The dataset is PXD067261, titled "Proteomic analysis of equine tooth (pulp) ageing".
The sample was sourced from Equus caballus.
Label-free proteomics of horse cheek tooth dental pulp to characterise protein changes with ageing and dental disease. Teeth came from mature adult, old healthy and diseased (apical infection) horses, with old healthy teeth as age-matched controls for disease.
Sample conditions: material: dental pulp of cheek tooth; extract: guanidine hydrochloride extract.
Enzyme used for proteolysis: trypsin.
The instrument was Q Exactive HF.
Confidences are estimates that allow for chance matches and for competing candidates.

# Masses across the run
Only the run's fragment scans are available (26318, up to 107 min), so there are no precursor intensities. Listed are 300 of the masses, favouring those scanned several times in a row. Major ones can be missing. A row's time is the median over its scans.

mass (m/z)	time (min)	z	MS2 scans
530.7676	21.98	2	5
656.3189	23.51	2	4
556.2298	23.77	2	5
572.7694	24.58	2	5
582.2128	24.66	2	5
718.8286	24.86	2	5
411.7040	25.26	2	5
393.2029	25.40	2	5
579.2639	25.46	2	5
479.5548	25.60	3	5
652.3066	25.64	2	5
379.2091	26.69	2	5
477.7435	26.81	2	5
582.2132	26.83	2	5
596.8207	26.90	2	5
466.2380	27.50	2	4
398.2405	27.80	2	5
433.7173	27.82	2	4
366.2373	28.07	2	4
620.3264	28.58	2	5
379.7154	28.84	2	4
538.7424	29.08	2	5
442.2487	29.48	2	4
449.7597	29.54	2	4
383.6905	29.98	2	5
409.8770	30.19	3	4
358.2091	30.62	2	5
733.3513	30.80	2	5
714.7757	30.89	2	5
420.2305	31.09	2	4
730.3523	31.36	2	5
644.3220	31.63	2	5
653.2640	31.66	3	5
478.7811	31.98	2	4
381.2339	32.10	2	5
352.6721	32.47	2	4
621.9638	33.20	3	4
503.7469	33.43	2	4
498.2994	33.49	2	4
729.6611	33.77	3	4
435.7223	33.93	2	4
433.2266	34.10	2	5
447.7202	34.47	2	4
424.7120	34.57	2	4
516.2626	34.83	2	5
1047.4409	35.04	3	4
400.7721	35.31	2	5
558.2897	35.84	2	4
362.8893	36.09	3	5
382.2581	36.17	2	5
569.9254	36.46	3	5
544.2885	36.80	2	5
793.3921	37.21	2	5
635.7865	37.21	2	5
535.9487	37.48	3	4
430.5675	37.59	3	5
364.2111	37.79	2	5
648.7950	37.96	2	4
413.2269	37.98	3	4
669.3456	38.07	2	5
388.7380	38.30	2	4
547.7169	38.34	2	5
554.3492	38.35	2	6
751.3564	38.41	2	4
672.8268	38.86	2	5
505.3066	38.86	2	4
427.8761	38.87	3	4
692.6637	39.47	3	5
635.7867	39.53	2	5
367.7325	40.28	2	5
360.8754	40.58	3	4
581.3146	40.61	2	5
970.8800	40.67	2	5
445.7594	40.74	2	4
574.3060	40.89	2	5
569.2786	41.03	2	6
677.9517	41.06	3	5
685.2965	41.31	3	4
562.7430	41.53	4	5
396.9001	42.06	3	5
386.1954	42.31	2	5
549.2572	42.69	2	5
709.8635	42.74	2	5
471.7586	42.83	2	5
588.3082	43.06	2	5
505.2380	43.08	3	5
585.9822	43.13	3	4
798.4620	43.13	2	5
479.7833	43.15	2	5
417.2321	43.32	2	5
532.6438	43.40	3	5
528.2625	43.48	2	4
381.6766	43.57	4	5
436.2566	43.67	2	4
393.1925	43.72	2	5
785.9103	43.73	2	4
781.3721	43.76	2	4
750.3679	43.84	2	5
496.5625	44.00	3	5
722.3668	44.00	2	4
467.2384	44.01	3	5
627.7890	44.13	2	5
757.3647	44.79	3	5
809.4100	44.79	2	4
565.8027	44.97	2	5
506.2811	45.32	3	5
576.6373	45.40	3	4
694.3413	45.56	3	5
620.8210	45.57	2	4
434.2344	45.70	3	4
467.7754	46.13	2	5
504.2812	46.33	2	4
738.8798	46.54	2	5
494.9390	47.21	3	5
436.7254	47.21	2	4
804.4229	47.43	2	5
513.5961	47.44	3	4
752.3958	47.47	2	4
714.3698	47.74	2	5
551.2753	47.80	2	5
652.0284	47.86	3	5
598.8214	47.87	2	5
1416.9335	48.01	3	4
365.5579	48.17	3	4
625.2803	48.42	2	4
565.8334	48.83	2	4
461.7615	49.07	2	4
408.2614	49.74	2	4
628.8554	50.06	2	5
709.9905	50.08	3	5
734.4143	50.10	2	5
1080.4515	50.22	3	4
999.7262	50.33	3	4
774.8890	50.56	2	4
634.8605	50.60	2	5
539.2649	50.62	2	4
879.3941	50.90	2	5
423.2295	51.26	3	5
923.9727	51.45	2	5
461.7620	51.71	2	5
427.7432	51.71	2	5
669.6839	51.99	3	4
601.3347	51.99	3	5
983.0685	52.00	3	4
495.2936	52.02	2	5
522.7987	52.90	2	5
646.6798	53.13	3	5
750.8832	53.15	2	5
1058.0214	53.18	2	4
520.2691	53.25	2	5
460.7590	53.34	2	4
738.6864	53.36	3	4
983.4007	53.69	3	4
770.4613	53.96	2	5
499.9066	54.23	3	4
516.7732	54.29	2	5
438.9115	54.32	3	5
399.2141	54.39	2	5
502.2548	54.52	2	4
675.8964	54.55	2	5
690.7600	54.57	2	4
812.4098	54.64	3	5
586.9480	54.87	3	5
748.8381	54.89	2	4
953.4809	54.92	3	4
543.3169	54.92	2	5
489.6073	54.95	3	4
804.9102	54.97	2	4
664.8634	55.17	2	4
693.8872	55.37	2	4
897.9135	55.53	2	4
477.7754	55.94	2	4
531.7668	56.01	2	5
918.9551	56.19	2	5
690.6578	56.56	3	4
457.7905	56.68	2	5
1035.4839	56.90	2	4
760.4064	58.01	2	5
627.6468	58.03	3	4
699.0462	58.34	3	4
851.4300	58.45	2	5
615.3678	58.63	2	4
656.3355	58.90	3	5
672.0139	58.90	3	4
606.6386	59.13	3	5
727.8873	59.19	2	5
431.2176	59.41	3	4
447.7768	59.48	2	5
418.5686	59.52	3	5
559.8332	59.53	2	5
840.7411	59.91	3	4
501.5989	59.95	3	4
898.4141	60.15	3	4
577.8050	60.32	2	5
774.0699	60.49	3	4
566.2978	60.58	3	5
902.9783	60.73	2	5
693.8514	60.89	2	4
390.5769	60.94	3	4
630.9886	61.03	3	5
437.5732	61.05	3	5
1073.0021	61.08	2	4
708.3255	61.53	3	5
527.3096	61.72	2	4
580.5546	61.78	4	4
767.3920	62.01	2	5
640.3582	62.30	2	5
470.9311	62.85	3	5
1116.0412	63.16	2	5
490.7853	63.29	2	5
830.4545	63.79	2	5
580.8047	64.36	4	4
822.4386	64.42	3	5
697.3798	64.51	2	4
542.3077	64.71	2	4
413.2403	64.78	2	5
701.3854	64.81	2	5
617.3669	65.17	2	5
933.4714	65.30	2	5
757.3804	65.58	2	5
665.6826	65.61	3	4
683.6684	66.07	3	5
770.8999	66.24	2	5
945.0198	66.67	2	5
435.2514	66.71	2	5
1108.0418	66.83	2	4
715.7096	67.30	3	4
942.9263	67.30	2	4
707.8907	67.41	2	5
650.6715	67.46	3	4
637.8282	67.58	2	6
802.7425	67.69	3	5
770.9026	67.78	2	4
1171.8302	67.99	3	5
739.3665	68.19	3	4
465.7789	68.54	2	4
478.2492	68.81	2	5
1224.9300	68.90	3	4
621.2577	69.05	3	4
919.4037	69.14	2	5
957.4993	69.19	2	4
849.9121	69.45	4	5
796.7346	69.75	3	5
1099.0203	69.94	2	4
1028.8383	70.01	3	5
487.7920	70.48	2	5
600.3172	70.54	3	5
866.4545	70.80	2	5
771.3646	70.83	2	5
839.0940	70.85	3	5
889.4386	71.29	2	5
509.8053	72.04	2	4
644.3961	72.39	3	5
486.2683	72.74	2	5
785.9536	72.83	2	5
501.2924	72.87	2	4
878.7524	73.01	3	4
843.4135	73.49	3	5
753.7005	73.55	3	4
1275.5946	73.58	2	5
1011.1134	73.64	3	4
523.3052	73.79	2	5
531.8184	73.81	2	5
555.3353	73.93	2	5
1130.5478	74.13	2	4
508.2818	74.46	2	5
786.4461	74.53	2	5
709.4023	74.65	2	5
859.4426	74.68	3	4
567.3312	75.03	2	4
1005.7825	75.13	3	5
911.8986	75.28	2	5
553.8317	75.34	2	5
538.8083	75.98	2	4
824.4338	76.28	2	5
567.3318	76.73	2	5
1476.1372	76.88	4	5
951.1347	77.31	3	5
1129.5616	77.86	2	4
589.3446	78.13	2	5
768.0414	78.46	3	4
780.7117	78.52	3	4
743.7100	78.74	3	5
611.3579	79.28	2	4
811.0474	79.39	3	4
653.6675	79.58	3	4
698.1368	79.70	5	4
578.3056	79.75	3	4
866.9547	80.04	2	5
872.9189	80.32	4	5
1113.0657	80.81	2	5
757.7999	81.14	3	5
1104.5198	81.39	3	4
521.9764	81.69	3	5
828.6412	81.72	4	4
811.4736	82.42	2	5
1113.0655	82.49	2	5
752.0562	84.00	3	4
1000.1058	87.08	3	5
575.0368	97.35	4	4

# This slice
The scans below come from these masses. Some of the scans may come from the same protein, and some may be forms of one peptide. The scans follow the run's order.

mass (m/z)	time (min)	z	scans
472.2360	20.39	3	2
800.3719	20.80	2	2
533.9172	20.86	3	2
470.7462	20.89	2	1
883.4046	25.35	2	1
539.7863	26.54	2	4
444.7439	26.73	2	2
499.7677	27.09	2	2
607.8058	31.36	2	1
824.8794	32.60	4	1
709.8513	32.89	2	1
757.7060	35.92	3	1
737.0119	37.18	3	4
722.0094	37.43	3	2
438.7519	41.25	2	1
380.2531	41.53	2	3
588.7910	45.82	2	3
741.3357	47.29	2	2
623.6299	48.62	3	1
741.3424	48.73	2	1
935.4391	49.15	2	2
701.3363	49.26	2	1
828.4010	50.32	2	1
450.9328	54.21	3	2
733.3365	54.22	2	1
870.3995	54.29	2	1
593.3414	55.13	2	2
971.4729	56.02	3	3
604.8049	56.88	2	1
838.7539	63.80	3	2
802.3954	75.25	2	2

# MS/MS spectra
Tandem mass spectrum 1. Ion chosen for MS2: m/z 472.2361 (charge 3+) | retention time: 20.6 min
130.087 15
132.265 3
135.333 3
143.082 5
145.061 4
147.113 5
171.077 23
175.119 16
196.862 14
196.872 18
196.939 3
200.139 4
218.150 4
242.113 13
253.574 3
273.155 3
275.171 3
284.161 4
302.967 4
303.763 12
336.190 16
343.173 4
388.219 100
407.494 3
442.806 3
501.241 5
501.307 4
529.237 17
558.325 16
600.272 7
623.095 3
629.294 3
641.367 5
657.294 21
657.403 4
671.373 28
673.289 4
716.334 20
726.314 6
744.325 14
Leading candidate: GERGEAGSP(ox)GIP(ox)GAK (0.90)
Protein: Collagen type III alpha 1 chain (COL3A1, A0A9L0T3T3)
Marked peaks:
| m/z | ion |
|---|---|
| 130.087 | y1-NH3 |
| 143.082 | P(ox)G-CO internal |
| 145.061 | GS internal |
| 147.113 | y1 |
| 171.077 | P(ox)G internal |
| 200.139 | y2-H2O |
| 218.150 | y2 |
| 242.113 | P(ox)GA internal |
| 275.171 | y3 |
| 284.161 | P(ox)GI internal |
| 336.190 | y7^2 |
| 343.173 | b3 |
| 388.219 | y4 |
| 501.241 | a5 |
| 501.307 | y5 |
| 529.237 | b5 |
| 558.325 | y6 |
| 600.272 | b6 |
| 657.294 | b7 |
| 671.373 | y7 |
| 716.334 | a8 |
| 726.314 | b8-H2O |
| 744.325 | b8 |

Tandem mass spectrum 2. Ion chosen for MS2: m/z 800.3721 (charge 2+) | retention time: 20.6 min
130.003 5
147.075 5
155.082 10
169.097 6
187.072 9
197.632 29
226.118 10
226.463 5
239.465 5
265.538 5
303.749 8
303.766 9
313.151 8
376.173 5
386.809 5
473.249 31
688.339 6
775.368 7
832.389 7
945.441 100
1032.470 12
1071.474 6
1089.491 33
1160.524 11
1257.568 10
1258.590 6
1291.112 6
Leading candidate: GEVGPAGSP(ox)GSSGAP(ox)GQR (0.75)
Protein: Collagen type III alpha 1 chain (COL3A1, A0A9L0T3T3), if the peptide is right
Marked peaks:
| m/z | ion |
|---|---|
| 155.082 | GP internal |
| 169.097 | PA internal |
| 187.072 | b2 |
| 226.118 | GPA internal |
| 313.151 | PAGS internal |
| 473.249 | y4 |
| 688.339 | y7 |
| 775.368 | y8 |
| 832.389 | y9 |
| 945.441 | y10 |
| 1032.470 | y11 |
| 1071.474 | y12-H2O |
| 1089.491 | y12 |
| 1160.524 | y13 |
| 1257.568 | y14 |

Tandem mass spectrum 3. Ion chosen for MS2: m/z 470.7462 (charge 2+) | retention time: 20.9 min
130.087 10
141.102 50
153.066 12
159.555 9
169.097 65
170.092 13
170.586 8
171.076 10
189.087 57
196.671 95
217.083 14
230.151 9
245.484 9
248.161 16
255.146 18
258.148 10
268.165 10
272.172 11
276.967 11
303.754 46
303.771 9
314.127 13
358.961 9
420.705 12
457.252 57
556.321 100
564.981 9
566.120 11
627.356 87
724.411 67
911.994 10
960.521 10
Leading candidate: SEPAVGQPR (0.99)
Protein: Sorbin and SH3 domain containing 2 (SORBS2, A0A3Q2H6X9)
Marked peaks:
| m/z | ion |
|---|---|
| 141.102 | PA-CO internal |
| 169.097 | PA internal |
| 189.087 | a2 |
| 217.083 | b2 |
| 255.146 | y2-NH3 |
| 268.165 | PAV internal |
| 272.172 | y2 |
| 457.252 | y4 |
| 556.321 | y5 |
| 627.356 | y6 |
| 724.411 | y7 |

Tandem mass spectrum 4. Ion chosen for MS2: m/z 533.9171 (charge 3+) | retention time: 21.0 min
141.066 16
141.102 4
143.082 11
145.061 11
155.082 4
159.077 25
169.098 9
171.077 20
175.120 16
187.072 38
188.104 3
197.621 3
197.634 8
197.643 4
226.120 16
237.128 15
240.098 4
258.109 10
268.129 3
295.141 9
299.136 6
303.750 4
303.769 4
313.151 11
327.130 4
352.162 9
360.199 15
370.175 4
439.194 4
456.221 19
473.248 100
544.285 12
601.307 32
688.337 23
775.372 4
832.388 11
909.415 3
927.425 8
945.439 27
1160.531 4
Leading candidate: GEVGPAGSP(ox)GSSGAP(ox)GQR (0.90)
Protein: Collagen type III alpha 1 chain (COL3A1, A0A9L0T3T3)
Marked peaks:
| m/z | ion |
|---|---|
| 141.102 | PA-CO internal |
| 143.082 | P(ox)G-CO internal |
| 145.061 | GS internal |
| 155.082 | GP internal |
| 159.077 | a2 |
| 169.098 | PA internal |
| 171.077 | P(ox)G internal |
| 175.120 | y1 |
| 187.072 | b2 |
| 226.120 | GPA internal |
| 237.128 | y4^2 |
| 240.098 | GSP(ox)-H2O internal |
| 258.109 | GSP(ox) internal |
| 268.129 | b3-H2O |
| 299.136 | P(ox)GQ internal |
| 313.151 | PAGS internal |
| 360.199 | y3 |
| 370.175 | AP(ox)GQ internal |
| 456.221 | y4-NH3 |
| 473.248 | y4 |
| 544.285 | y5 |
| 601.307 | y6 |
| 688.337 | y7 |
| 775.372 | y8 |
| 832.388 | y9 |
| 927.425 | y10-H2O |
| 945.439 | y10 |
| 1160.531 | y13 |

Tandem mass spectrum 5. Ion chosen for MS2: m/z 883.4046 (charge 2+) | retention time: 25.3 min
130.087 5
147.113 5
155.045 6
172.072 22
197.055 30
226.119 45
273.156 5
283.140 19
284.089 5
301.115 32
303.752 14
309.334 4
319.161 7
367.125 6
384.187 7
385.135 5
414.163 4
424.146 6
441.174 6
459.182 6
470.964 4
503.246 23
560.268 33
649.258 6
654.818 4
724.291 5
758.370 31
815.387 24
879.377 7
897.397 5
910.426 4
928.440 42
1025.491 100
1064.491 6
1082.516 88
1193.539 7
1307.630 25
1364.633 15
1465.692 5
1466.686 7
Leading candidate: NGETGPQGPP(ox)GPTGPSGDK (0.90)
Protein: Collagen type III alpha 1 chain (COL3A1, A0A9L0T3T3)
Marked peaks:
| m/z | ion |
|---|---|
| 130.087 | y1-NH3 |
| 147.113 | y1 |
| 155.045 | b2-NH3 |
| 172.072 | b2 |
| 226.119 | PQ internal |
| 283.140 | GPQ internal |
| 284.089 | b3-NH3 |
| 301.115 | b3 |
| 319.161 | y3 |
| 384.187 | TGPQ internal |
| 385.135 | b4-NH3 |
| 441.174 | b5-H2O |
| 459.182 | b5 |
| 503.246 | y5 |
| 560.268 | y6 |
| 724.291 | b8-NH3 |
| 758.370 | y8 |
| 815.387 | y9 |
| 910.426 | y10-H2O |
| 928.440 | y10 |
| 1025.491 | y11 |
| 1082.516 | y12 |
| 1193.539 | y13-NH3 |
| 1307.630 | y14 |
| 1465.692 | y16 |
| 1466.686 | y16 isotope |

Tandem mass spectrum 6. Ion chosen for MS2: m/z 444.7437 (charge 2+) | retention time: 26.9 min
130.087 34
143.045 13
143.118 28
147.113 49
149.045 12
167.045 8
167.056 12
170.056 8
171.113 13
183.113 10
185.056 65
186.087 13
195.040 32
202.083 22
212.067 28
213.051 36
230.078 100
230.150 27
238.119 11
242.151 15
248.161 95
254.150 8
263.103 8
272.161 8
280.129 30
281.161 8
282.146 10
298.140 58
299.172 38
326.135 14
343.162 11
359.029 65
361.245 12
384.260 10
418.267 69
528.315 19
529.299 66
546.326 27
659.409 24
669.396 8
Leading candidate: DNIQGITK (0.90)
Protein: Histone H4 (A0A9L0RSJ9)
Marked peaks:
| m/z | ion |
|---|---|
| 130.087 | y1-NH3 |
| 143.118 | GI-CO internal |
| 147.113 | y1 |
| 171.113 | GI internal |
| 186.087 | QG internal |
| 202.083 | a2 |
| 212.067 | b2-H2O |
| 213.051 | b2-NH3 |
| 230.078 | b2 |
| 230.150 | y2-H2O |
| 242.151 | IQ internal |
| 248.161 | y2 |
| 254.150 | GIT-H2O internal |
| 272.161 | GIT internal |
| 299.172 | IQG internal |
| 326.135 | b3-NH3 |
| 343.162 | b3 |
| 361.245 | y3 |
| 418.267 | y4 |
| 528.315 | y5-H2O |
| 529.299 | y5-NH3 |
| 546.326 | y5 |
| 659.409 | y6 |

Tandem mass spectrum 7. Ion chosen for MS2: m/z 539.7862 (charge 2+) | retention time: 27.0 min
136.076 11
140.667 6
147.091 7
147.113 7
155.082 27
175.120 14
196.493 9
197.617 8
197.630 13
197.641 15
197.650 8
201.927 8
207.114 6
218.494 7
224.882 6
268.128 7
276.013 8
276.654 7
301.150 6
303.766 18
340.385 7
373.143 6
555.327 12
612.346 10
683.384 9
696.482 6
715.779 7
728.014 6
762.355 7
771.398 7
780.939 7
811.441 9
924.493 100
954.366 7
Leading candidate: GPP(ox)GAAGPP(ox)GLR (0.70)
Protein: Collagen type III alpha 1 chain (COL3A1, A0A9L0T3T3), if the peptide is right
Marked peaks:
| m/z | ion |
|---|---|
| 155.082 | b2 |
| 175.120 | y1 |
| 268.128 | b3 |
| 555.327 | y5 |
| 612.346 | y6 |
| 683.384 | y7 |
| 811.441 | y9 |
| 924.493 | y10 |

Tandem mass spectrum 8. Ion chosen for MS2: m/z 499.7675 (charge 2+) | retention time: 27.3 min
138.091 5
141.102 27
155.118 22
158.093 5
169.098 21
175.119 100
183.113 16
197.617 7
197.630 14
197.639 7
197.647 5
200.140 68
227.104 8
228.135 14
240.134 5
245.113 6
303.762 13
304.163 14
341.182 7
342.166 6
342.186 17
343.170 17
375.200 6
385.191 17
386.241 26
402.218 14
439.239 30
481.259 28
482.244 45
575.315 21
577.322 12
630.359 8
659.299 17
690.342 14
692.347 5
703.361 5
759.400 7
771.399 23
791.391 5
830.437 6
Leading candidate: APAEALAAER (0.99)
Protein: Lon protease homolog, mitochondrial (LONP1, A0A9L0SRM0)
Marked peaks:
| m/z | ion |
|---|---|
| 141.102 | a2 |
| 158.093 | y1-NH3 |
| 169.098 | b2 |
| 175.119 | y1 |
| 240.134 | b3 |
| 304.163 | y2 |
| 375.200 | y3 |
| 630.359 | y6 |
| 759.400 | y7 |
| 830.437 | y8 |

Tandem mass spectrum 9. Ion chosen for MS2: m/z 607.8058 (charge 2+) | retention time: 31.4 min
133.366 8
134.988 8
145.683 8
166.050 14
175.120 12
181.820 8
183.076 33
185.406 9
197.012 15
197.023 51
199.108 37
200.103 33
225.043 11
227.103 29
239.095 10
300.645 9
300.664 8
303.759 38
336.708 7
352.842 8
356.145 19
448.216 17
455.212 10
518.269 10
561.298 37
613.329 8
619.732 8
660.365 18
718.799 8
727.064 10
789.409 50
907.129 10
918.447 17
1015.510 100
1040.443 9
Leading candidate: AQPEEVISEGR (0.99)
Protein: Sulfurtransferase (MPST, A0A9L0RW88)
Marked peaks:
| m/z | ion |
|---|---|
| 175.120 | y1 |
| 183.076 | b2-NH3 |
| 199.108 | PE-CO internal |
| 200.103 | b2 |
| 227.103 | PE internal |
| 356.145 | PEE internal |
| 448.216 | y4 |
| 455.212 | PEEV internal |
| 561.298 | y5 |
| 660.365 | y6 |
| 789.409 | y7 |
| 918.447 | y8 |
| 1015.510 | y9 |

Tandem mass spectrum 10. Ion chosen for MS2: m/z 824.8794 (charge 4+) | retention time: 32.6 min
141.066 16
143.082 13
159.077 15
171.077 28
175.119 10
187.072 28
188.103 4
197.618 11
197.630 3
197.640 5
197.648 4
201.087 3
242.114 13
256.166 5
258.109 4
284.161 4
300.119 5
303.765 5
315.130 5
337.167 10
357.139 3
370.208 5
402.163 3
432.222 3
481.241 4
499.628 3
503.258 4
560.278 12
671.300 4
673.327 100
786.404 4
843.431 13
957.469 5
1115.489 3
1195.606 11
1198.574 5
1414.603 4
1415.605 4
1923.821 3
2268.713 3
Leading candidate: GEAGSP(ox)GIP(ox)GAKGEDGKDGSP(ox)GEP(ox)GANGLP(ox)GAAGER (0.30)
Protein: Collagen type III alpha 1 chain (COL3A1, A0A9L0T3T3), if the peptide is right
Marked peaks:
| m/z | ion |
|---|---|
| 143.082 | AA internal |
| 159.077 | a2 |
| 171.077 | P(ox)G internal |
| 175.119 | y1 |
| 187.072 | b2 |
| 201.087 | EA internal |
| 242.114 | P(ox)GA internal |
| 258.109 | b3 |
| 284.161 | P(ox)GI internal |
| 300.119 | P(ox)GE internal |
| 315.130 | b4 |
| 337.167 | y7^2 |
| 357.139 | GEP(ox)G internal |
| 370.208 | P(ox)GAK internal |
| 402.163 | b5 |
| 432.222 | y4 |
| 503.258 | y5 |
| 560.278 | y6 |
| 673.327 | y7 |
| 786.404 | y8 |
| 843.431 | y9 |
| 957.469 | y10 |
| 1198.574 | y13 |

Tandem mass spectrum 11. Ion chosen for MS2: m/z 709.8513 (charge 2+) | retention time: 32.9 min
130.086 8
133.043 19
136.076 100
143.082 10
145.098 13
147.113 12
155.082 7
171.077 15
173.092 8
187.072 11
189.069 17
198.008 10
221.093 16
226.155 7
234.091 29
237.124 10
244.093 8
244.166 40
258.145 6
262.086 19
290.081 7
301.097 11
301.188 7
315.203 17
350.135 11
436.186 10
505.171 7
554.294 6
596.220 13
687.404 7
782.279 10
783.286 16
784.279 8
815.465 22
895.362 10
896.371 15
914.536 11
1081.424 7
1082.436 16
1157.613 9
Leading candidate: C(cam)TGGEVGATSALAPK (0.99)
Protein: Large ribosomal subunit protein uL11 (F6T1A4)
Marked peaks:
| m/z | ion |
|---|---|
| 130.086 | y1-NH3 |
| 133.043 | a1 |
| 147.113 | y1 |
| 226.155 | y2-H2O |
| 234.091 | a2 |
| 244.093 | GGE internal |
| 244.166 | y2 |
| 262.086 | b2 |
| 301.097 | b3-H2O |
| 315.203 | y3 |
| 505.171 | b5 |
| 687.404 | y7 |
| 815.465 | y9 |
| 914.536 | y10 |
| 1157.613 | y13 |
Likely co-fragmented peptide: ATYGELADC(cam)C(cam)EK [z=2] - b2 173.092, y3 436.186, y4 596.220, y6 782.279, y7 895.362, y9 1081.424

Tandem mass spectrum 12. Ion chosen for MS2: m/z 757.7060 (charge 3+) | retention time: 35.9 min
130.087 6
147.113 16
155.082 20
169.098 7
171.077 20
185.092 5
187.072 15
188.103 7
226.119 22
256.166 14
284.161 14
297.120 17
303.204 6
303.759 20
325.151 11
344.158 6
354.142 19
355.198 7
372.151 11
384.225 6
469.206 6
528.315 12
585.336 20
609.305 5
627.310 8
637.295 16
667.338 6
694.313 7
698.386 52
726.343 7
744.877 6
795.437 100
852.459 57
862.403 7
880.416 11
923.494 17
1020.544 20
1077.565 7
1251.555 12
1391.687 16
Leading candidate: GEGGAP(ox)GIAGPP(ox)GGSGPAGPP(ox)GPQGVK (0.65)
Protein: Collagen type III alpha 1 chain (COL3A1, A0A9L0T3T3), if the peptide is right
Marked peaks:
| m/z | ion |
|---|---|
| 130.087 | y1-NH3 |
| 147.113 | y1 |
| 155.082 | GP internal |
| 169.098 | PA internal |
| 171.077 | P(ox)G internal |
| 185.092 | AP(ox) internal |
| 187.072 | b2 |
| 226.119 | PQ internal |
| 284.161 | P(ox)GI internal |
| 303.204 | y3 |
| 325.151 | GPP(ox)G internal |
| 344.158 | a5 |
| 354.142 | b5-H2O |
| 355.198 | AP(ox)GI internal |
| 372.151 | b5 |
| 469.206 | PP(ox)GGSG internal |
| 528.315 | y5 |
| 585.336 | y6 |
| 637.295 | b8-H2O |
| 698.386 | y7 |
| 726.343 | b9 |
| 744.877 | y17^2 |
| 795.437 | y8 |
| 852.459 | y9 |
| 862.403 | b11-H2O |
| 880.416 | b11 |
| 923.494 | y10 |
| 1020.544 | y11 |
| 1077.565 | y12 |
| 1251.555 | b16 |
| 1391.687 | y16 |

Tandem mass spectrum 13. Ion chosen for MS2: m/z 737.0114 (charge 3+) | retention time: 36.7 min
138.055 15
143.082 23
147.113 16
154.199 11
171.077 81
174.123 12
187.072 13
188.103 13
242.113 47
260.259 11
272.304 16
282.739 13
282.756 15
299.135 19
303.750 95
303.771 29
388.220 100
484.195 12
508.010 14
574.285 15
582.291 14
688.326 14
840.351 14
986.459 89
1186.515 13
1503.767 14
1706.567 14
Leading candidate: GEVGPP(ox)GPAGFP(ox)GAP(ox)GQNGEP(ox)GAK (0.30)
Protein: Collagen type III alpha 1 chain (COL3A1, A0A9L0T3T3), if the peptide is right
Marked peaks:
| m/z | ion |
|---|---|
| 147.113 | y1 |
| 187.072 | b2 |
| 242.113 | P(ox)GA internal |
| 299.135 | P(ox)GQ internal |
| 388.220 | y4 |
| 574.285 | y6 |
| 688.326 | y7 |
| 986.459 | y10 |

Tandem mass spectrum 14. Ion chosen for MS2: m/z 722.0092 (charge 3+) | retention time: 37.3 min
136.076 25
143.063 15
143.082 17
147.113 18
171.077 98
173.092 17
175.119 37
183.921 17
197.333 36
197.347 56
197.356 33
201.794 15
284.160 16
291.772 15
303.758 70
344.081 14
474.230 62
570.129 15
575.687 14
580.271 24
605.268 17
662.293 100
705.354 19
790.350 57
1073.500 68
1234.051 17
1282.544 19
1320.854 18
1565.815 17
Leading candidate: GPAGAP(ox)GPP(ox)GAAGTP(ox)GLQGMP(ox)GER (0.20) or GP(ox)AGAP(ox)GPPGAAGTP(ox)GLQGMP(ox)GER (0.10) or GP(ox)AGAPGPP(ox)GAAGTP(ox)GLQGMP(ox)GER (0.10)
Positional isomers that this scan does not fully resolve.
Protein: Collagen type III alpha 1 chain (COL3A1, A0A9L0T3T3), if the peptide is right
Marked peaks (first sequence):
| m/z | ion |
|---|---|
| 175.119 | y1 |
| 284.160 | P(ox)GL internal |
| 474.230 | y4 |
| 605.268 | y5 |
| 662.293 | y6 |
| 790.350 | y7 |
| 1073.500 | y10 |

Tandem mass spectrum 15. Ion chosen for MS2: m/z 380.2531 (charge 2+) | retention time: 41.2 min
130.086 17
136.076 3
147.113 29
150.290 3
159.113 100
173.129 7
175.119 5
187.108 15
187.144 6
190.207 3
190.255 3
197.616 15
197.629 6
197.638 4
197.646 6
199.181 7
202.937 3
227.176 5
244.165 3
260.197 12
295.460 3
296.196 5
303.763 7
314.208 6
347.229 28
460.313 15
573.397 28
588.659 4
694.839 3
Leading candidate: SVLISLK (0.98)
Protein: Clathrin light chain (CLTA, A0A5F5PEW2)
Marked peaks:
| m/z | ion |
|---|---|
| 130.086 | y1-NH3 |
| 147.113 | y1 |
| 159.113 | a2 |
| 187.108 | b2 |
| 199.181 | LI-CO internal |
| 227.176 | LI internal |
| 260.197 | y2 |
| 296.196 | LIS-H2O internal |
| 314.208 | LIS internal |
| 347.229 | y3 |
| 460.313 | y4 |
| 573.397 | y5 |

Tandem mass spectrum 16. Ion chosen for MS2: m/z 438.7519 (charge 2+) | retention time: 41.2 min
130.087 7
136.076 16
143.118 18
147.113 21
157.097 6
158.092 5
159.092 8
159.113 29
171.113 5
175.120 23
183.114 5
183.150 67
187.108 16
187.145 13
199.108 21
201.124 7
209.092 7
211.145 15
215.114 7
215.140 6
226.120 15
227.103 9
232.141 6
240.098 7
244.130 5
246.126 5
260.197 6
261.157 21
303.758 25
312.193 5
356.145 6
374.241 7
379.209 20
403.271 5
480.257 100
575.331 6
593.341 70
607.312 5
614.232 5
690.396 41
Leading candidate: VSPLTFGR (0.99)
Protein: Caveolae associated protein 2 (CAVIN2, A0A9L0RPJ3)
Marked peaks:
| m/z | ion |
|---|---|
| 158.092 | y1-NH3 |
| 159.113 | a2 |
| 175.120 | y1 |
| 183.150 | PL-CO internal |
| 187.108 | b2 |
| 187.145 | LT-CO internal |
| 211.145 | PL internal |
| 215.114 | y2-NH3 |
| 215.140 | LT internal |
| 232.141 | y2 |
| 312.193 | PLT internal |
| 379.209 | y3 |
| 480.257 | y4 |
| 575.331 | y5-H2O |
| 593.341 | y5 |
| 690.396 | y6 |

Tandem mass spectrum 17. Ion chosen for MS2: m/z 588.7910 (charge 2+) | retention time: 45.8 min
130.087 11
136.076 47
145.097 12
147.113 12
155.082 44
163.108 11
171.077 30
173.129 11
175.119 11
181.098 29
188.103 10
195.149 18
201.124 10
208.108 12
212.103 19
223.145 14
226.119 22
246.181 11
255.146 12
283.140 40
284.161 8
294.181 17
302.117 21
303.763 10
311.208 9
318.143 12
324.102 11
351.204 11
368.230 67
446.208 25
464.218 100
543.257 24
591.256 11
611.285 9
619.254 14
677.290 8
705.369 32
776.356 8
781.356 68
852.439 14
Leading candidate: GPAGIP(ox)GFP(ox)GM(ox)K (0.75)
Protein: Collagen type III alpha 1 chain (COL3A1, A0A9L0T3T3), if the peptide is right
Marked peaks:
| m/z | ion |
|---|---|
| 130.087 | y1-NH3 |
| 147.113 | y1 |
| 155.082 | b2 |
| 208.108 | b3-H2O |
| 226.119 | b3 |
| 255.146 | a4 |
| 283.140 | b4 |
| 284.161 | GIP(ox) internal |
| 318.143 | P(ox)GF internal |
| 446.208 | y4-H2O |
| 464.218 | y4 |
| 611.285 | y5 |
| 781.356 | y7 |

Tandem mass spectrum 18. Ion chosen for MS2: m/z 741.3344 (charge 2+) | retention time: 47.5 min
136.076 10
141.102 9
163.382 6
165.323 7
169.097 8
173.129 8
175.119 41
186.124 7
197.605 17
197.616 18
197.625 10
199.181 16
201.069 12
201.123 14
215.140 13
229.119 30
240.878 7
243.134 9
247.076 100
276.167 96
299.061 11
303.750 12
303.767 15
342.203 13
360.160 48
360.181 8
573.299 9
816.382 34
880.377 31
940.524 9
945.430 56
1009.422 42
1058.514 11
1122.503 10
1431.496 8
Leading candidate: MDILENEVM(ox)DTR (0.99)
Protein: Glutathione S-transferase (A0A3Q2I9R9)
Marked peaks:
| m/z | ion |
|---|---|
| 175.119 | y1 |
| 201.123 | DI-CO internal |
| 215.140 | LE-CO internal |
| 229.119 | DI internal |
| 243.134 | LE internal |
| 247.076 | b2 |
| 276.167 | y2 |
| 342.203 | DIL internal |
| 360.160 | b3 |
| 573.299 | y5-CH4SO |
| 816.382 | y7-CH4SO |
| 880.377 | y7 |
| 945.430 | y8-CH4SO |
| 1009.422 | y8 |
| 1058.514 | y9-CH4SO |
| 1122.503 | y9 |

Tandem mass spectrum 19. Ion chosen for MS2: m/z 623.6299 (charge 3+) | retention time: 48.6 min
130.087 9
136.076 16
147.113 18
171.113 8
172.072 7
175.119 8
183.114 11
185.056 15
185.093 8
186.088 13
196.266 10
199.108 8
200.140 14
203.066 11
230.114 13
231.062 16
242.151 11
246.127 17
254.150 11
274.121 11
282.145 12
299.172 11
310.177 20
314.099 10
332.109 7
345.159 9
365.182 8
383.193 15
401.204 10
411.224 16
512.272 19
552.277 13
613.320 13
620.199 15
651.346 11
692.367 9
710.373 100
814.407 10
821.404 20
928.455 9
Leading candidate: DDTQC(cam)LANLQPTTTYK (0.99)
Protein: Serotransferrin (TF, P27425)
Marked peaks:
| m/z | ion |
|---|---|
| 130.087 | y1-NH3 |
| 136.076 | immonium Y |
| 147.113 | y1 |
| 171.113 | PT-CO internal |
| 186.088 | AN internal |
| 199.108 | PT internal |
| 203.066 | a2 |
| 230.114 | TQ internal |
| 231.062 | b2 |
| 242.151 | LQ internal |
| 246.127 | C(cam)L-CO internal |
| 274.121 | C(cam)L internal |
| 299.172 | LAN internal |
| 310.177 | y2 |
| 314.099 | b3-H2O |
| 332.109 | b3 |
| 345.159 | C(cam)LA internal |
| 401.204 | PTTT internal |
| 411.224 | y3 |
| 512.272 | y4 |
| 613.320 | y5 |
| 620.199 | b5 |
| 692.367 | y6-H2O |
| 710.373 | y6 |
| 821.404 | y7-NH3 |

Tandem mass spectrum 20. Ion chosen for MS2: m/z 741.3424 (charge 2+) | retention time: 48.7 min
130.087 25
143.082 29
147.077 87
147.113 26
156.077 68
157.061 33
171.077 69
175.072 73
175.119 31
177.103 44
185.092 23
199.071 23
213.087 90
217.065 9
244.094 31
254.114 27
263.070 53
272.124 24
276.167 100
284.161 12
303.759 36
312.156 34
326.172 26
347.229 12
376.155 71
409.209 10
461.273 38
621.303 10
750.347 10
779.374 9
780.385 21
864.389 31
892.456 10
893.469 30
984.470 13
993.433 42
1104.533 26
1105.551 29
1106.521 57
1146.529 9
Leading candidate: M(ox)DILENEVMDTR (0.90)
Protein: Glutathione S-transferase (A0A3Q2I9R9)
Marked peaks:
| m/z | ion |
|---|---|
| 175.119 | y1 |
| 199.071 | b2-CH4SO |
| 263.070 | b2 |
| 276.167 | y2 |
| 312.156 | b3-CH4SO |
| 376.155 | b3 |
| 621.303 | y5 |
| 750.347 | y6 |
| 864.389 | y7 |
| 993.433 | y8 |
| 1106.521 | y9 |

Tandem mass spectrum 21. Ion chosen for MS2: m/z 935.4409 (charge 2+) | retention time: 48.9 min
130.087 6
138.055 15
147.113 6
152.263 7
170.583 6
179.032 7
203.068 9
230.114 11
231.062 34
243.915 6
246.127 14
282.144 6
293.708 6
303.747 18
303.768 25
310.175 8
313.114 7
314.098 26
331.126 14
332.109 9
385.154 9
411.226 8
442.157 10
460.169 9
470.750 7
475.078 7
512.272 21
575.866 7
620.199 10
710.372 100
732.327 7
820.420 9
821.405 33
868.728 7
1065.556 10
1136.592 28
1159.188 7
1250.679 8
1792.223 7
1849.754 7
Leading candidate: DDTQC(cam)LANLQPTTTYK selected as M+1 (0.90)
Protein: Serotransferrin (TF, P27425)
Marked peaks:
| m/z | ion |
|---|---|
| 130.087 | y1-NH3 |
| 147.113 | y1 |
| 203.068 | a2 |
| 230.114 | TQ internal |
| 231.062 | b2 |
| 310.175 | y2 |
| 314.098 | b3-H2O |
| 332.109 | b3 |
| 411.226 | y3 |
| 442.157 | b4-H2O |
| 460.169 | b4 |
| 512.272 | y4 |
| 620.199 | b5 |
| 710.372 | y6 |
| 820.420 | y7-H2O |
| 821.405 | y7-NH3 |
| 1065.556 | y9 |
| 1136.592 | y10 |

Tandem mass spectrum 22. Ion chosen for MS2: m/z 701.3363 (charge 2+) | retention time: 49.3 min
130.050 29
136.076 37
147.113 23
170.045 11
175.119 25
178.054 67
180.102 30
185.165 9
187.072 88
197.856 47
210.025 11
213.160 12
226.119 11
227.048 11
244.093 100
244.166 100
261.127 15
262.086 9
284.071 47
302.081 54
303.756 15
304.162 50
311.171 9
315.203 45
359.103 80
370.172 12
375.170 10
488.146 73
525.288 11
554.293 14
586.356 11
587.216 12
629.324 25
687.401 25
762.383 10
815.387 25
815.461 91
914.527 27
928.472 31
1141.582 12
Relative to scan 11, this peptide measures about 17.03 Da lighter. The peaks in common include that scan's y1, y2, y3, y7, y9 and y10. Moved by the same mass: that scan's b5 to 488.146.
Leading candidate: C(pyrocam)TGGEVGATSALAPK (0.75)
Protein: Large ribosomal subunit protein uL11 (F6T1A4), if the peptide is right
Marked peaks:
| m/z | ion |
|---|---|
| 147.113 | y1 |
| 187.072 | GE internal |
| 227.048 | b2-H2O |
| 244.093 | GGE internal |
| 244.166 | y2 |
| 284.071 | b3-H2O |
| 302.081 | b3 |
| 315.203 | y3 |
| 359.103 | b4 |
| 488.146 | b5 |
| 586.356 | y6 |
| 587.216 | b6 |
| 687.401 | y7 |
| 815.461 | y9 |
| 914.527 | y10 |

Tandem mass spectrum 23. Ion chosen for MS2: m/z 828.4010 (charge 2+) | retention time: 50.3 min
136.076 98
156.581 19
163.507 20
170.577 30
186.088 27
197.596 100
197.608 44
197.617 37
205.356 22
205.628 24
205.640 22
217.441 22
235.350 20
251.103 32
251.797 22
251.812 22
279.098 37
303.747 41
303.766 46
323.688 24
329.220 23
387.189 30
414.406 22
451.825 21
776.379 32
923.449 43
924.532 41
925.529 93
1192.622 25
Leading candidate: YDGQVAVFGSDLQEK (0.90)
Protein: Ubiquitin-like modifier-activating enzyme 1 (UBA1, A0A9L0SGW6)
Marked peaks:
| m/z | ion |
|---|---|
| 136.076 | immonium Y |
| 251.103 | a2 |
| 279.098 | b2 |
| 387.189 | y3-NH3 |
| 776.379 | y7 |
| 923.449 | y8 |
| 1192.622 | y11 |

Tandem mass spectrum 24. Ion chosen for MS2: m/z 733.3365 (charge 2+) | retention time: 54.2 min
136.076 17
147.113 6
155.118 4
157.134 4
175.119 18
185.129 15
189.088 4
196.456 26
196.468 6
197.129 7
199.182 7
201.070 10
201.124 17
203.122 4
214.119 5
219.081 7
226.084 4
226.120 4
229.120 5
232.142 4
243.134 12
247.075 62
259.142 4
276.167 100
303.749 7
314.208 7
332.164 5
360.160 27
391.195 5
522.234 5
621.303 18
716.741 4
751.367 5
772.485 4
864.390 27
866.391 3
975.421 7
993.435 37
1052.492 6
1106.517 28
Relative to scan 18, this peptide measures about 16.00 Da lighter. Shared peaks include scan 18's b2, b3, y1 and y2. Shifted by that mass: scan 18's y7 to 864.390, y8 to 993.435, y9 to 1106.517.
Leading candidate: MDILENEVMDTR (0.99)
Protein: Glutathione S-transferase (A0A3Q2I9R9)
Marked peaks:
| m/z | ion |
|---|---|
| 175.119 | y1 |
| 201.124 | DI-CO internal |
| 219.081 | a2 |
| 229.120 | DI internal |
| 243.134 | LE internal |
| 247.075 | b2 |
| 259.142 | y2-NH3 |
| 276.167 | y2 |
| 332.164 | a3 |
| 360.160 | b3 |
| 391.195 | y3 |
| 522.234 | y4 |
| 621.303 | y5 |
| 864.390 | y7 |
| 975.421 | y8-H2O |
| 993.435 | y8 |
| 1106.517 | y9 |

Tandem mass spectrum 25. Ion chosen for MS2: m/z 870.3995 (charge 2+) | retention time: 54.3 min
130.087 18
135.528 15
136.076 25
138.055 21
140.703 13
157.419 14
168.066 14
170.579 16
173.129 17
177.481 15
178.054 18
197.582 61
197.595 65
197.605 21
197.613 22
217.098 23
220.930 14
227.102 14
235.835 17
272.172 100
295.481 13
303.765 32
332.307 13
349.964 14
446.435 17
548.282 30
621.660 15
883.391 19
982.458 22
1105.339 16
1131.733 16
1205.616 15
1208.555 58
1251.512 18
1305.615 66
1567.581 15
Leading candidate: FSEAPPEVYGDFEPR (0.90)
Protein: Torsin-1A-interacting protein 1 (TOR1AIP1, A0A3Q2I9A2)
Marked peaks:
| m/z | ion |
|---|---|
| 136.076 | immonium Y |
| 217.098 | b2-H2O |
| 272.172 | y2 |
| 548.282 | y4 |
| 883.391 | y7 |
| 982.458 | y8 |
| 1208.555 | y10 |
| 1305.615 | y11 |

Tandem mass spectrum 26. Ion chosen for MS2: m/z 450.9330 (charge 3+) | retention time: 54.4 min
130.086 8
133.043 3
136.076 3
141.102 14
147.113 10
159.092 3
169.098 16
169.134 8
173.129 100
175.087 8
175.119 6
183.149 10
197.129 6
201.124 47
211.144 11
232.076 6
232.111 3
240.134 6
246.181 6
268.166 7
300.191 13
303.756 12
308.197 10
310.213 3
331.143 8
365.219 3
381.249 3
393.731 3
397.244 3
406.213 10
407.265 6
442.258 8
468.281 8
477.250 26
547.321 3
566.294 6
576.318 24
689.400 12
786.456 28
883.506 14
Leading candidate: SIVPAPPLVAC(cam)VK (0.99)
Protein: Serotransferrin (TF, P27425)
Marked peaks:
| m/z | ion |
|---|---|
| 130.086 | y1-NH3 |
| 133.043 | immonium C(cam) |
| 141.102 | PA-CO internal |
| 147.113 | y1 |
| 169.098 | PA internal |
| 169.134 | VP-CO internal |
| 173.129 | a2 |
| 183.149 | PL-CO internal |
| 197.129 | VP internal |
| 201.124 | b2 |
| 211.144 | PL internal |
| 232.076 | AC(cam) internal |
| 246.181 | y2 |
| 268.166 | VPA internal |
| 300.191 | b3 |
| 308.197 | PPL internal |
| 310.213 | IVP internal |
| 331.143 | VAC(cam) internal |
| 365.219 | VPAP internal |
| 381.249 | IVPA internal |
| 393.731 | y7^2 |
| 397.244 | b4 |
| 406.213 | y3 |
| 407.265 | PPLV internal |
| 442.258 | y8^2 |
| 468.281 | b5 |
| 477.250 | y4 |
| 547.321 | b6-H2O |
| 576.318 | y5 |
| 689.400 | y6 |
| 786.456 | y7 |
| 883.506 | y8 |

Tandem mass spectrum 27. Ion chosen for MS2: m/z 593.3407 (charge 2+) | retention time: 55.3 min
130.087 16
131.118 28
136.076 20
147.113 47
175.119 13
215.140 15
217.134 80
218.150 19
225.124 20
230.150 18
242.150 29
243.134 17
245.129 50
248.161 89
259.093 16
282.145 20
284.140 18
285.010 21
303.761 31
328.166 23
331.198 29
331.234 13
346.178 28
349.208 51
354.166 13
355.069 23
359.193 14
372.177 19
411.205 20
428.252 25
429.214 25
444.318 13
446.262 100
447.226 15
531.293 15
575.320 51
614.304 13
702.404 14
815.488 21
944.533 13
Leading candidate: IQELEELLAK (0.99)
Protein: Lamin-B1 (LMNB1, F6UCU8)
Marked peaks:
| m/z | ion |
|---|---|
| 130.087 | y1-NH3 |
| 147.113 | y1 |
| 218.150 | y2 |
| 225.124 | b2-NH3 |
| 242.150 | b2 |
| 331.234 | y3 |
| 354.166 | b3-NH3 |
| 444.318 | y4 |
| 702.404 | y6 |
| 815.488 | y7 |
| 944.533 | y8 |

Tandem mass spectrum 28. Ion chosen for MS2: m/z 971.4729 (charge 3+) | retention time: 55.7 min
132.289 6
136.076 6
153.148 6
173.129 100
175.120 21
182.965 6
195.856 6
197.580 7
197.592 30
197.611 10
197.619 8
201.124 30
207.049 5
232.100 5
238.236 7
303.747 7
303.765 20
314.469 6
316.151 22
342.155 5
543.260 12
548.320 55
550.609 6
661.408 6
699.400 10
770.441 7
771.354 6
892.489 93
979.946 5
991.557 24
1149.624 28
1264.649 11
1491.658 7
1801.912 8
Leading candidate: SLDSTETYSQHAQSLDGTVGSSIPLYR (0.90)
Protein: Sorbin and SH3 domain containing 2 (SORBS2, A0A3Q2H6X9)
Marked peaks:
| m/z | ion |
|---|---|
| 136.076 | immonium Y |
| 173.129 | a2 |
| 175.120 | y1 |
| 201.124 | b2 |
| 316.151 | b3 |
| 548.320 | y4 |
| 661.408 | y5 |
| 892.489 | y8 |
| 991.557 | y9 |
| 1149.624 | y11 |
| 1264.649 | y12 |

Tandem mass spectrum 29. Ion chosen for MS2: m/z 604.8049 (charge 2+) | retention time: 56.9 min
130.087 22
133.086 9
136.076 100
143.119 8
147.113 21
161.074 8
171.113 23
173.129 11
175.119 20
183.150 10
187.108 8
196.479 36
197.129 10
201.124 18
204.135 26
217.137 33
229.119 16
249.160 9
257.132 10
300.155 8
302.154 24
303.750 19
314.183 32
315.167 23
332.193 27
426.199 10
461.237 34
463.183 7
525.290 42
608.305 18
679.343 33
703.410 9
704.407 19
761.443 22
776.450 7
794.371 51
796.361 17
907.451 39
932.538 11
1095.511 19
Leading candidate: LGMLDAFEQGK (0.99)
Protein: Serpin B8 (SERPINB9, A0A9L0RGU0)
Marked peaks:
| m/z | ion |
|---|---|
| 130.087 | y1-NH3 |
| 143.119 | a2 |
| 147.113 | y1 |
| 171.113 | b2 |
| 187.108 | y2-NH3 |
| 201.124 | LD-CO internal |
| 204.135 | y2 |
| 229.119 | LD internal |
| 300.155 | LDA internal |
| 302.154 | b3 |
| 314.183 | y3-H2O |
| 315.167 | y3-NH3 |
| 332.193 | y3 |
| 461.237 | y4 |
| 463.183 | DAFE internal |
| 608.305 | y5 |
| 679.343 | y6 |
| 794.371 | y7 |
| 907.451 | y8 |
| 1095.511 | y10 |

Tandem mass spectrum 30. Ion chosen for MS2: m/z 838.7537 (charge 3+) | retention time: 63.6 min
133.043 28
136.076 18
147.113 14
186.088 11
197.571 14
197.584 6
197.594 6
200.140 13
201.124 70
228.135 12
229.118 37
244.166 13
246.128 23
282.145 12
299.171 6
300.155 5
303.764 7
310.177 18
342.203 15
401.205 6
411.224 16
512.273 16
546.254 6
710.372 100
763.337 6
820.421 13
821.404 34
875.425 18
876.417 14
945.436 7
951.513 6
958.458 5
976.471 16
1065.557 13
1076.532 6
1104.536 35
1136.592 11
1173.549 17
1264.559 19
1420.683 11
Leading candidate: DLLFRDDTQC(cam)LANLQPTTTYK selected as M+1 (0.90)
Protein: Serotransferrin (TF, P27425)
Marked peaks:
| m/z | ion |
|---|---|
| 133.043 | immonium C(cam) |
| 136.076 | immonium Y |
| 147.113 | y1 |
| 186.088 | AN internal |
| 200.140 | NL-CO internal |
| 201.124 | a2 |
| 228.135 | NL internal |
| 229.118 | b2 |
| 282.145 | PTT-H2O internal |
| 299.171 | LAN internal |
| 300.155 | PTT internal |
| 310.177 | y2 |
| 342.203 | b3 |
| 401.205 | PTTT internal |
| 411.224 | y3 |
| 512.273 | y4 |
| 710.372 | y6 |
| 820.421 | y7-H2O |
| 821.404 | y7-NH3 |
| 875.425 | b7 |
| 951.513 | y8 |
| 958.458 | b8-H2O |
| 976.471 | b8 |
| 1065.557 | y9 |
| 1076.532 | a9 |
| 1104.536 | b9 |
| 1136.592 | y10 |
| 1264.559 | b10 |

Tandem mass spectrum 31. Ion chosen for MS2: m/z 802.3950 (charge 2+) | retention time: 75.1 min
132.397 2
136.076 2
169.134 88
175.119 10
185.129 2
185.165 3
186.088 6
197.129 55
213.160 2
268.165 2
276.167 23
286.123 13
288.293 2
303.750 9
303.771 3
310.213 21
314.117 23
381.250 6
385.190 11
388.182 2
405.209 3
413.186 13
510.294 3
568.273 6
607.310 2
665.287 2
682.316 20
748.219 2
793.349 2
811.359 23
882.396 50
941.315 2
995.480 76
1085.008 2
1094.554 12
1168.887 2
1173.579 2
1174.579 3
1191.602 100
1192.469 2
Leading candidate: C(pyrocam)GLVPVLAENYETR (0.70)
Protein: Serotransferrin (TF, P27425), if the peptide is right
Marked peaks:
| m/z | ion |
|---|---|
| 136.076 | immonium Y |
| 169.134 | VP-CO internal |
| 175.119 | y1 |
| 185.129 | LA internal |
| 185.165 | LV-CO internal |
| 197.129 | VP internal |
| 213.160 | LV internal |
| 276.167 | y2 |
| 286.123 | a3 |
| 310.213 | LVP internal |
| 314.117 | b3 |
| 381.250 | PVLA internal |
| 385.190 | a4 |
| 388.182 | y3-NH3 |
| 405.209 | y3 |
| 413.186 | b4 |
| 510.294 | PVLAE internal |
| 568.273 | y4 |
| 665.287 | y5-NH3 |
| 682.316 | y5 |
| 793.349 | y6-H2O |
| 811.359 | y6 |
| 882.396 | y7 |
| 995.480 | y8 |
| 1094.554 | y9 |
| 1174.579 | y10-NH3 |
| 1191.602 | y10 |

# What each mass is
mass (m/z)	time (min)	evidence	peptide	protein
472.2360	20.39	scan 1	GERGEAGSP(ox)GIP(ox)GAK	COL3A1
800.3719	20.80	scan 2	GEVGPAGSP(ox)GSSGAP(ox)GQR (uncertain)	COL3A1, if the peptide is right
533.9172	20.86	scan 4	GEVGPAGSP(ox)GSSGAP(ox)GQR	COL3A1
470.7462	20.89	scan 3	SEPAVGQPR	SORBS2
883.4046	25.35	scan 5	NGETGPQGPP(ox)GPTGPSGDK	COL3A1
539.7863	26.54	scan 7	GPP(ox)GAAGPP(ox)GLR (uncertain)	COL3A1, if the peptide is right
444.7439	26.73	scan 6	DNIQGITK	Histone H4 (A0A9L0RSJ9)
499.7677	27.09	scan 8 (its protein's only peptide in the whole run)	APAEALAAER	LONP1 (rests on one peptide)
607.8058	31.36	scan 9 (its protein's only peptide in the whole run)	AQPEEVISEGR	MPST (rests on one peptide)
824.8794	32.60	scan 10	GEAGSP(ox)GIP(ox)GAKGEDGKDGSP(ox)GEP(ox)GANGLP(ox)GAAGER (only a guess)	COL3A1, if the peptide is right
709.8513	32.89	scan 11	C(cam)TGGEVGATSALAPK	Large ribosomal subunit protein uL11 (F6T1A4)
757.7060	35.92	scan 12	GEGGAP(ox)GIAGPP(ox)GGSGPAGPP(ox)GPQGVK (uncertain)	COL3A1, if the peptide is right
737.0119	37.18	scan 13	GEVGPP(ox)GPAGFP(ox)GAP(ox)GQNGEP(ox)GAK (only a guess)	COL3A1, if the peptide is right
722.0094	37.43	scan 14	GPAGAP(ox)GPP(ox)GAAGTP(ox)GLQGMP(ox)GER (only a guess)	COL3A1, if the peptide is right
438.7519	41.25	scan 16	VSPLTFGR	CAVIN2
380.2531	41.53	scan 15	SVLISLK	CLTA
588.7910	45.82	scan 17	GPAGIP(ox)GFP(ox)GM(ox)K (uncertain)	COL3A1, if the peptide is right
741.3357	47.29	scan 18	MDILENEVM(ox)DTR	Glutathione S-transferase (A0A3Q2I9R9)
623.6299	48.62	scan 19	DDTQC(cam)LANLQPTTTYK	TF
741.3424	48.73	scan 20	M(ox)DILENEVMDTR	Glutathione S-transferase (A0A3Q2I9R9)
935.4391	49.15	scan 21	DDTQC(cam)LANLQPTTTYK selected as M+1	TF
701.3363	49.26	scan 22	C(pyrocam)TGGEVGATSALAPK (uncertain)	Large ribosomal subunit protein uL11 (F6T1A4), if the peptide is right
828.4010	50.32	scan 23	YDGQVAVFGSDLQEK	UBA1
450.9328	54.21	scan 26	SIVPAPPLVAC(cam)VK	TF
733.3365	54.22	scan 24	MDILENEVMDTR	Glutathione S-transferase (A0A3Q2I9R9)
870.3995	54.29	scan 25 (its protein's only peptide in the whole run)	FSEAPPEVYGDFEPR	TOR1AIP1 (rests on one peptide)
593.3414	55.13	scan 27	IQELEELLAK	LMNB1
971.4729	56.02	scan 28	SLDSTETYSQHAQSLDGTVGSSIPLYR	SORBS2
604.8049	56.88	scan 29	LGMLDAFEQGK	SERPINB9
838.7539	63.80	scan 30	DLLFRDDTQC(cam)LANLQPTTTYK selected as M+1	TF
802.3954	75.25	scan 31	C(pyrocam)GLVPVLAENYETR (uncertain)	TF, if the peptide is right

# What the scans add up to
- Scans 1, 4 and 5: 3 peptides of Collagen type III alpha 1 chain (COL3A1, A0A9L0T3T3). These scans cover residues 348-365, 444-458 and 608-626 of its 1463 residues. Scans 2, 7, 10, 12, 13, 14 and 17 may belong here too.
- Scans 3 and 28: 2 peptides of Sorbin and SH3 domain containing 2 (SORBS2, A0A3Q2H6X9). These scans cover residues 130-156 and 359-367 of its 1203 residues.
- Scans 19, 21, 26 and 30: 3 peptides of Serotransferrin (TF, P27425). These scans cover residues 45-57 and 655-675 of its 706 residues. Scan 31 may belong here too.